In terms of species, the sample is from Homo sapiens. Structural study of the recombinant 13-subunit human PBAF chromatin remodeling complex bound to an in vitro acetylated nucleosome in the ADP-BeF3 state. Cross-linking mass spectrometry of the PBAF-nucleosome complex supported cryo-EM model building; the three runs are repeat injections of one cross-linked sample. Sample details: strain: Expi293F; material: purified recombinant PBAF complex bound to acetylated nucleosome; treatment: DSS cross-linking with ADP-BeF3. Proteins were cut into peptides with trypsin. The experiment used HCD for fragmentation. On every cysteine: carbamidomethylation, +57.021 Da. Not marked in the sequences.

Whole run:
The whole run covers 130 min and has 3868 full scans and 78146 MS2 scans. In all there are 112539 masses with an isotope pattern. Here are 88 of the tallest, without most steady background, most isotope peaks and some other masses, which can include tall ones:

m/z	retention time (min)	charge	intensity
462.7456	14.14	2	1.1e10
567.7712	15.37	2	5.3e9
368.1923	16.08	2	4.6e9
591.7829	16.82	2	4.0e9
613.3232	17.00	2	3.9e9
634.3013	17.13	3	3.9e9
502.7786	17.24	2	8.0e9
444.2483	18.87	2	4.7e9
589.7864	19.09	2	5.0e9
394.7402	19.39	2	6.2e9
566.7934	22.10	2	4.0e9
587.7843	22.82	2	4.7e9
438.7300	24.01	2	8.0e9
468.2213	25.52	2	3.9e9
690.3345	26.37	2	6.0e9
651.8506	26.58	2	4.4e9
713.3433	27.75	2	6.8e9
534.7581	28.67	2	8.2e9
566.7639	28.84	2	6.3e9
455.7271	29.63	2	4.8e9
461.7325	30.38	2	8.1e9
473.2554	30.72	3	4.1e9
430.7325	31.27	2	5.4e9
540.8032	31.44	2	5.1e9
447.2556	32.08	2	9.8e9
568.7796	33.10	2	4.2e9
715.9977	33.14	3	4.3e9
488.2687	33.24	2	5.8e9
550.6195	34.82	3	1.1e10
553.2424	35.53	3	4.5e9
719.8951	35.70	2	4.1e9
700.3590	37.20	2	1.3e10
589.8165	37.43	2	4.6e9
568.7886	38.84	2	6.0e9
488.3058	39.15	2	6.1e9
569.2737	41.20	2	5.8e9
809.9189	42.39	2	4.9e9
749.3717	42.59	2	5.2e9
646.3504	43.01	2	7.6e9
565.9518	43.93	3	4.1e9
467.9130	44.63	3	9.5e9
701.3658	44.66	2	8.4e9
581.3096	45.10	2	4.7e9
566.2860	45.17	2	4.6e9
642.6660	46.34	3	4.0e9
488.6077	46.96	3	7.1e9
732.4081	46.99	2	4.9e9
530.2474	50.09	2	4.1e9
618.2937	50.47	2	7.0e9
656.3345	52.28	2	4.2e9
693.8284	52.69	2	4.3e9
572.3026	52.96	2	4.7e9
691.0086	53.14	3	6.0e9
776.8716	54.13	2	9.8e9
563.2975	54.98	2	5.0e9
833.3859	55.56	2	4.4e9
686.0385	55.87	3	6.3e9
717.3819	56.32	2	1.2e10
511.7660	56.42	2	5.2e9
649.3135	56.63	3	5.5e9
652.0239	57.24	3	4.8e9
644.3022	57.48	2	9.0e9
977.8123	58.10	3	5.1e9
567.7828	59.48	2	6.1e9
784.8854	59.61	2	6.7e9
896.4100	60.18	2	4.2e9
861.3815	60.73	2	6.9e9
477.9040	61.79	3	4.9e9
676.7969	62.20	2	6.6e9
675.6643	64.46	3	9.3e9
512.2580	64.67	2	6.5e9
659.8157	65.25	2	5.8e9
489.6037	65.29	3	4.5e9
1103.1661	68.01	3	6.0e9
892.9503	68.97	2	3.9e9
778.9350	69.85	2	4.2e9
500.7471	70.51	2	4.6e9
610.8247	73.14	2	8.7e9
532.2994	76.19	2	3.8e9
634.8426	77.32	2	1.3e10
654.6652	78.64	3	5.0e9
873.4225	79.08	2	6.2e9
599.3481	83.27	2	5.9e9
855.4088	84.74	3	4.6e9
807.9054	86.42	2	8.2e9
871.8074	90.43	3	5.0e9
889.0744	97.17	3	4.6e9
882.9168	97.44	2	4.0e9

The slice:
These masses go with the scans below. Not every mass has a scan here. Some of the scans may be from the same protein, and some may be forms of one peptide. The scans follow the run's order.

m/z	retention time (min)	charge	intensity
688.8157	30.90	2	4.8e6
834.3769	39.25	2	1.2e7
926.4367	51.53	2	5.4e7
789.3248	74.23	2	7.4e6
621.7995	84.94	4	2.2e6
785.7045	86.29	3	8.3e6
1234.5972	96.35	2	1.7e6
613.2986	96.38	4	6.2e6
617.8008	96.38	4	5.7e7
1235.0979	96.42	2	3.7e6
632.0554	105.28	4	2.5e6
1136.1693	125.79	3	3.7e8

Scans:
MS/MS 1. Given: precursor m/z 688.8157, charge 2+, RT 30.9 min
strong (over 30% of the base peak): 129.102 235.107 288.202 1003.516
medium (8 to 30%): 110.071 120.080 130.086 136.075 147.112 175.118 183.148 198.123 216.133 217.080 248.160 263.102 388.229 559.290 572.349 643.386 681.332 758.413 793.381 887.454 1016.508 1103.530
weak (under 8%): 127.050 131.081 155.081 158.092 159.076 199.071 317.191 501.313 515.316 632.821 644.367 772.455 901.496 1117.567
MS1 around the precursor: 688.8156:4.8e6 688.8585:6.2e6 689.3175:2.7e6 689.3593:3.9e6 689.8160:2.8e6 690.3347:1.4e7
Fragment matches: 175.118 [y1] | 317.191 [y3] | 388.229 [y4] | 501.313 [y5] | 572.349 [y6] | 643.386 [y7] | 758.413 [y8] | 887.454 [y9] | 1103.530 [y11] | 158.092 [y1-NH3] | 127.050 [b2-H2O]
Leading candidate: GSESEEDAALAAAR
P(correct): 0.99

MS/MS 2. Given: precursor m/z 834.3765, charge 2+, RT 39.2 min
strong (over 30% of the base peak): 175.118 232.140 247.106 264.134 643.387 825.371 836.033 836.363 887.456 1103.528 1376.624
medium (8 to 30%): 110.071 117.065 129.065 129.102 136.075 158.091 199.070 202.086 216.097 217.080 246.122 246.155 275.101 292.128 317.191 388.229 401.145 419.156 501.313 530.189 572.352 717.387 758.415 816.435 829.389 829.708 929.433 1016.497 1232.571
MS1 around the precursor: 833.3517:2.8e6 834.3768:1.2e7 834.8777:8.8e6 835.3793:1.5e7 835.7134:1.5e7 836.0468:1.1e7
Compared with scan 1, this peptide measures about 291.12 Da heavier. Recurring here: that scan's y3, y4, y5, y6, y7, y8, y9 and y11.
Fragment matches: 175.118 [y1] | 246.155 [y2] | 317.191 [y3] | 388.229 [y4] | 501.313 [y5] | 572.352 [y6] | 643.387 [y7] | 758.415 [y8] | 887.456 [y9] | 1016.497 [y10] | 1103.528 [y11] | 1232.571 [y12] | 1376.624 [y14] | 292.128 [b2] | 158.091 [y1-NH3] | 275.101 [b2-NH3] | 419.156 [b4-NH3] | 264.134 [a2] | 825.371 [precursor-H2O²⁺] | 199.070 [int SE-H2O] | 217.080 [int SE] | 136.075 [Y immonium]
Leading candidate: QYGSESEEDAALAAAR
P(correct): 0.99

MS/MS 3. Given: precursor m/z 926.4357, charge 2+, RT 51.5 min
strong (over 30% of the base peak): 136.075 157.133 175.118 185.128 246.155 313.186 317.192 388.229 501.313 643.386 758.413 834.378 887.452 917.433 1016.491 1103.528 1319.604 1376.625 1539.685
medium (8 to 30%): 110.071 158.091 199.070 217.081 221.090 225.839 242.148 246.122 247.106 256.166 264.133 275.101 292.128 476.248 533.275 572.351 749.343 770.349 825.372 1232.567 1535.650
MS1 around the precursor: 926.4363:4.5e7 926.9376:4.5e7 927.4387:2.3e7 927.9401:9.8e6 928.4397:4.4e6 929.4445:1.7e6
Against scan 2, the neutral mass is about 184.12 Da heavier. The peaks in common include scan 2's y6, y7, y8, y9, y10, y11, y12 and y14. Shifted by that mass: that scan's b2 to 476.248 (b4 here).
Fragment matches: 175.118 [y1] | 246.155 [y2] | 317.192 [y3] | 388.229 [y4] | 501.313 [y5] | 572.351 [y6] | 643.386 [y7] | 758.413 [y8] | 887.452 [y9] | 1016.491 [y10] | 1103.528 [y11] | 1232.567 [y12] | 1319.604 [y13] | 1376.625 [y14] | 1539.685 [y15] | 770.349 [y15²⁺] | 834.378 [y16²⁺] | 185.128 [b2] | 313.186 [b3] | 476.248 [b4] | 533.275 [b5] | 749.343 [b7] | 158.091 [y1-NH3] | 825.372 [y16-H2O²⁺] | 157.133 [a2] | 917.433 [precursor-H2O²⁺] | 199.070 [int SE-H2O] | 217.081 [int SE] | 221.090 [int YG] | 242.148 [int LQ] | 256.166 [int AAL] | 264.133 [int QY-CO] | 292.128 [int QY] | 136.075 [Y immonium]
Leading candidate: ALQYGSESEEDAALAAAR
P(correct): 0.99

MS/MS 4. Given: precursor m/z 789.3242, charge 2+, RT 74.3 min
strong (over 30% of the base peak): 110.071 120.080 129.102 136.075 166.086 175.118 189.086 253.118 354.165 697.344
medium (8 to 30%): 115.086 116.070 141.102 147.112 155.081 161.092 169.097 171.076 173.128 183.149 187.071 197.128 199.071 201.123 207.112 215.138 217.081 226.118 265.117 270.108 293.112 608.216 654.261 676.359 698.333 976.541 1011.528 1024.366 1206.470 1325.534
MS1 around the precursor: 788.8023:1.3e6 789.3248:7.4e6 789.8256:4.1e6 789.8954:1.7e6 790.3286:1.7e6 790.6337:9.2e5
Fragment matches: 166.086 [y1] | 253.118 [y2] | 354.165 [y3] | 293.112 [b2] | 608.216 [b5] | 1024.366 [b9] | 1325.534 [b12] | 1206.470 [b11-H2O] | 265.117 [a2] | 161.092 [int TS-CO] | 171.076 [int TS-H2O] | 173.128 [int SI-CO] | 187.071 [int EG] | 189.086 [int TS] | 197.128 [int IT-H2O] | 199.071 [int ES-H2O] | 201.123 [int SI] | 215.138 [int IT] | 217.081 [int ES] | 120.080 [F immonium] | 136.075 [Y immonium]
Leading candidate: YEEGESEAESITSF
P(correct): 0.90

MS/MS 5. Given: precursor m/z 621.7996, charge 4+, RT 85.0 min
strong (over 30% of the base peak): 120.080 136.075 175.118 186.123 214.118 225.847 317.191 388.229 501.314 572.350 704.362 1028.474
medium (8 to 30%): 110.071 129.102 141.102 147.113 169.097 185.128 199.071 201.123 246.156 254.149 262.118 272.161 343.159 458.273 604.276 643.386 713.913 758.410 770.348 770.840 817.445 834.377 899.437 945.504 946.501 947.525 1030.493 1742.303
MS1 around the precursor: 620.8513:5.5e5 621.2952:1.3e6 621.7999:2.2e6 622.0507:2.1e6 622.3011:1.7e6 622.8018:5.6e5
Against scan 3, the neutral mass is about 632.31 Da heavier. The peaks in common include that scan's y3, y4, y5, y6, y7, y8, y15²⁺ and y16²⁺. Shifted by that mass: scan 3's b2 to 817.445 (b8 here), b3 to 945.504 (b9 here).
Fragment matches: 175.118 [y1] | 246.156 [y2] | 317.191 [y3] | 388.229 [y4] | 501.314 [y5] | 572.350 [y6] | 643.386 [y7] | 758.410 [y8] | 770.348 [y15²⁺] | 834.377 [y16²⁺] | 201.123 [b2] | 272.161 [b3] | 704.362 [b7] | 817.445 [b8] | 945.504 [b9] | 254.149 [b3-H2O] | 185.128 [int AI] | 214.118 [int AAA] | 136.075 [Y immonium] | 946.501 [b9 isotope]
Leading candidate: LSAITM[+15.9949]ALQYGSESEEDAALAAAR
P(correct): 0.99

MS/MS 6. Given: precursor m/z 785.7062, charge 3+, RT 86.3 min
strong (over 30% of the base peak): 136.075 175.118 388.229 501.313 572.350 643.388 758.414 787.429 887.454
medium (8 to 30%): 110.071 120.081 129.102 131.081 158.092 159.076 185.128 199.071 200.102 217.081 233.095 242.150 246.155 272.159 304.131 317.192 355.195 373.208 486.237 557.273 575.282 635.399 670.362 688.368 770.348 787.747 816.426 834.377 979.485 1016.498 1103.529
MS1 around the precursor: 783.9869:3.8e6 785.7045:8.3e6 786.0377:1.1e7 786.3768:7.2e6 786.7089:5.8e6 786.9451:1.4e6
Relative to scan 3, this peptide measures about 503.24 Da heavier. Recurring here: scan 3's y6, y7, y8, y9, y10, y11, y15²⁺ and y16²⁺. Shifted by that mass: that scan's b2 to 688.368 (b7 here), b3 to 816.426 (b8 here), b4 to 979.485 (b9 here).
Fragment matches: 175.118 [y1] | 246.155 [y2] | 317.192 [y3] | 388.229 [y4] | 501.313 [y5] | 572.350 [y6] | 643.388 [y7] | 758.414 [y8] | 887.454 [y9] | 1016.498 [y10] | 1103.529 [y11] | 770.348 [y15²⁺] | 834.377 [y16²⁺] | 159.076 [b2] | 272.159 [b3] | 373.208 [b4] | 575.282 [b6] | 688.368 [b7] | 816.426 [b8] | 979.485 [b9] | 158.092 [y1-NH3] | 355.195 [b4-H2O] | 486.237 [b5-H2O] | 557.273 [b6-H2O] | 670.362 [b7-H2O] | 131.081 [a2] | 185.128 [int AI] | 199.071 [int SE-H2O] | 217.081 [int SE] | 233.095 [int TM] | 242.150 [int LQ] | 304.131 [int TMA] | 136.075 [Y immonium]
Leading candidate: SAITMALQYGSESEEDAALAAAR
P(correct): 0.99

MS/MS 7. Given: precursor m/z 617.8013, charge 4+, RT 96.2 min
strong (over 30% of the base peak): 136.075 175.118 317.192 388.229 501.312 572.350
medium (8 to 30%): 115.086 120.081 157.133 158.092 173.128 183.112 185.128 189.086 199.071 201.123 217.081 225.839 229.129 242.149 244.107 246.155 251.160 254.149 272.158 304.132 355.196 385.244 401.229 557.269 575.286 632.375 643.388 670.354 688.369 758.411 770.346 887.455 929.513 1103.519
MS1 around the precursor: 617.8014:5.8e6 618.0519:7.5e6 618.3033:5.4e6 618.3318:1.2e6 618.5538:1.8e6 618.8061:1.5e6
Relative to scan 5, this peptide measures about 15.99 Da lighter. The peaks in common include that scan's y2, y3, y4, y5, y6, y7, y8 and y15²⁺. Moved by the same mass: that scan's b7 to 688.369, b9 to 929.513.
Fragment matches: 175.118 [y1] | 246.155 [y2] | 317.192 [y3] | 388.229 [y4] | 501.312 [y5] | 251.160 [y5²⁺] | 572.350 [y6] | 643.388 [y7] | 758.411 [y8] | 887.455 [y9] | 1103.519 [y11] | 770.346 [y15²⁺] | 201.123 [b2] | 272.158 [b3] | 385.244 [b4] | 688.369 [b7] | 929.513 [b9] | 158.092 [y1-NH3] | 229.129 [y2-NH3] | 183.112 [b2-H2O] | 254.149 [b3-H2O] | 670.354 [b7-H2O] | 173.128 [a2] | 157.133 [int AI-CO] | 185.128 [int AI] | 189.086 [int SE-CO] | 199.071 [int SE-H2O] | 217.081 [int SE] | 242.149 [int LQ] | 304.132 [int TMA] | 136.075 [Y immonium]
Leading candidate: LSAITMALQYGSESEEDAALAAAR
P(correct): 0.99

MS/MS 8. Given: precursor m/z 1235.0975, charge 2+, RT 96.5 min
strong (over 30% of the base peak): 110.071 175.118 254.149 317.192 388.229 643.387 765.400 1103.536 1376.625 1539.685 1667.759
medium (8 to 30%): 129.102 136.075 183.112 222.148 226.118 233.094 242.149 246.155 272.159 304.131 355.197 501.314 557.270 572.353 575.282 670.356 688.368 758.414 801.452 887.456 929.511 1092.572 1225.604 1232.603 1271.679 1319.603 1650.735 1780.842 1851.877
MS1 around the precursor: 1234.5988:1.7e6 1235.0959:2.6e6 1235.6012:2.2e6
Fragment matches: 175.118 [y1] | 246.155 [y2] | 317.192 [y3] | 388.229 [y4] | 501.314 [y5] | 572.353 [y6] | 643.387 [y7] | 758.414 [y8] | 887.456 [y9] | 1103.536 [y11] | 1319.603 [y13] | 1376.625 [y14] | 1539.685 [y15] | 1667.759 [y16] | 1780.842 [y17] | 1851.877 [y18] | 272.159 [b3] | 688.368 [b7] | 801.452 [b8] | 929.511 [b9] | 1092.572 [b10] | 183.112 [b2-H2O] | 254.149 [b3-H2O] | 670.356 [b7-H2O] | 1225.604 [precursor-H2O²⁺] | 233.094 [int TM] | 242.149 [int LQ] | 304.131 [int TMA] | 136.075 [Y immonium]
Leading candidate: LSAITMALQYGSESEEDAALAAAR at M+1
P(correct): 0.99

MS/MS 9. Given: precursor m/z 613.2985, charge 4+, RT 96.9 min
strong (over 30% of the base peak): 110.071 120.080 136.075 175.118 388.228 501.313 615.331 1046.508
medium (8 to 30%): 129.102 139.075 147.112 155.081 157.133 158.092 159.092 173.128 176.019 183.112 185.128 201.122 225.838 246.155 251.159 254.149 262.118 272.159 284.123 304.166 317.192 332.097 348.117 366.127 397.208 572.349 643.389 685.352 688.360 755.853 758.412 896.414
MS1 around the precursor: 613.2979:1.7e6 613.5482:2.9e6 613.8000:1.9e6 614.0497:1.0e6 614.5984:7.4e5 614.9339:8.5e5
Fragment matches: 175.118 [y1] | 246.155 [y2] | 317.192 [y3] | 388.228 [y4] | 501.313 [y5] | 251.159 [y5²⁺] | 572.349 [y6] | 643.389 [y7] | 758.412 [y8] | 201.122 [b2] | 272.159 [b3] | 688.360 [b7] | 158.092 [y1-NH3] | 183.112 [b2-H2O] | 254.149 [b3-H2O] | 173.128 [a2] | 157.133 [int AI-CO] | 185.128 [int AI] | 136.075 [Y immonium]
Leading candidate: LSAITMALQYGS[-18.0106]ESEEDAALAAAR
P(correct): 0.10
Could also be: LSAITMALQYGSES[-18.0106]EEDAALAAAR (prob. 0.10); LSAITMALQYGSE[-18.0106]SEEDAALAAAR (prob. 0.05); LSAITMALQYGSESE[-18.0106]EDAALAAAR (prob. 0.05); anything else (prob. 0.70)
The peaks do not settle the modification site.

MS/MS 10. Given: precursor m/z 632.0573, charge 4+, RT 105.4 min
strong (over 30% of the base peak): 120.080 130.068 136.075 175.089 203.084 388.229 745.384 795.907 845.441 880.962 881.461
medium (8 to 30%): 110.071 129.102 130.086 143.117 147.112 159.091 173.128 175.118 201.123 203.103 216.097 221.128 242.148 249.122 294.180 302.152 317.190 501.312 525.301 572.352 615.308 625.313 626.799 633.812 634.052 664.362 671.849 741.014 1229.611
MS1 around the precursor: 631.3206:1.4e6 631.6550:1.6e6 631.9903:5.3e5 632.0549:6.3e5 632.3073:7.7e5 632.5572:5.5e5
Fragment matches: none
Leading candidate: no peptide assigned

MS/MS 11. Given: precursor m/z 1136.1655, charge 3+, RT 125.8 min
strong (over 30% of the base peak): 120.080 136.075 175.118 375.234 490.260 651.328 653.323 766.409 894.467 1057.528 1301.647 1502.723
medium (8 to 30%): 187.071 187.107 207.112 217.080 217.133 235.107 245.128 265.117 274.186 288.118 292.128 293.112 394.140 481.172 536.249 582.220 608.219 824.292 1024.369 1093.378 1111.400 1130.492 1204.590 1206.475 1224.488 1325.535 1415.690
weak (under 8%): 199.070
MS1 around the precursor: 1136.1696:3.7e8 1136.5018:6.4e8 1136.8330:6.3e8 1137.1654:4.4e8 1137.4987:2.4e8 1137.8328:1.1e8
Against scan 4, the neutral mass is about 1828.84 Da heavier. The peaks in common include scan 4's b2, b5, b9 and b12.
Fragment matches: 175.118 [y1] | 274.186 [y2] | 375.234 [y3] | 490.260 [y4] | 653.323 [y5] | 766.409 [y6] | 894.467 [y7] | 1057.528 [y8] | 1204.590 [y9] | 1301.647 [y10] | 651.328 [y10²⁺] | 1415.690 [y11] | 1502.723 [y12] | 293.112 [b2] | 608.219 [b5] | 824.292 [b7] | 1024.369 [b9] | 1111.400 [b10] | 1224.488 [b11] | 1325.535 [b12] | 1206.475 [b11-H2O] | 265.117 [a2] | 1130.492 [precursor-NH3³⁺] | 187.071 [int EG] | 187.107 [int VS] | 199.070 [int ES-H2O] | 207.112 [int SF-CO] | 217.080 [int ES] | 217.133 [int PF-CO] | 235.107 [int SF] | 245.128 [int PF] | 288.118 [int SEA] | 292.128 [int YQ] | 394.140 [int FMD] | 481.172 [int SFMD] | 536.249 [int PFYQ] | 120.080 [F immonium] | 136.075 [Y immonium]
Leading candidate: YEEGESEAESITSFMDVSNPFYQLYDTVR
P(correct): 0.99

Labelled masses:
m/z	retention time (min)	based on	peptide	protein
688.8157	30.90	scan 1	GSESEEDAALAAAR	PBRM1
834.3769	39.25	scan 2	QYGSESEEDAALAAAR	PBRM1
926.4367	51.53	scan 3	ALQYGSESEEDAALAAAR	PBRM1
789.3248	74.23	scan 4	YEEGESEAESITSF	PBRM1
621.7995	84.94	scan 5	LSAITM[+15.9949]ALQYGSESEEDAALAAAR	PBRM1
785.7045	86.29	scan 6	SAITMALQYGSESEEDAALAAAR	PBRM1
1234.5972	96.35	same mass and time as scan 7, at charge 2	LSAITMALQYGSESEEDAALAAAR	PBRM1
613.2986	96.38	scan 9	LSAITMALQYGS[-18.0106]ESEEDAALAAAR (only a guess)	PBRM1, if the peptide is right
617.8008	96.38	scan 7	LSAITMALQYGSESEEDAALAAAR	PBRM1
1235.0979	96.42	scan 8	LSAITMALQYGSESEEDAALAAAR at M+1	PBRM1
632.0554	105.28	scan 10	unassigned	-
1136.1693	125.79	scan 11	YEEGESEAESITSFMDVSNPFYQLYDTVR	PBRM1

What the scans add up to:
- Scans 1, 2, 3, 4, 5, 6, 7, 8 and 11: 7 peptides of Protein polybromo-1 (PBRM1, Q86U86). These scans cover residues 342-394 of its 1689 residues. Scan 9 may belong here too.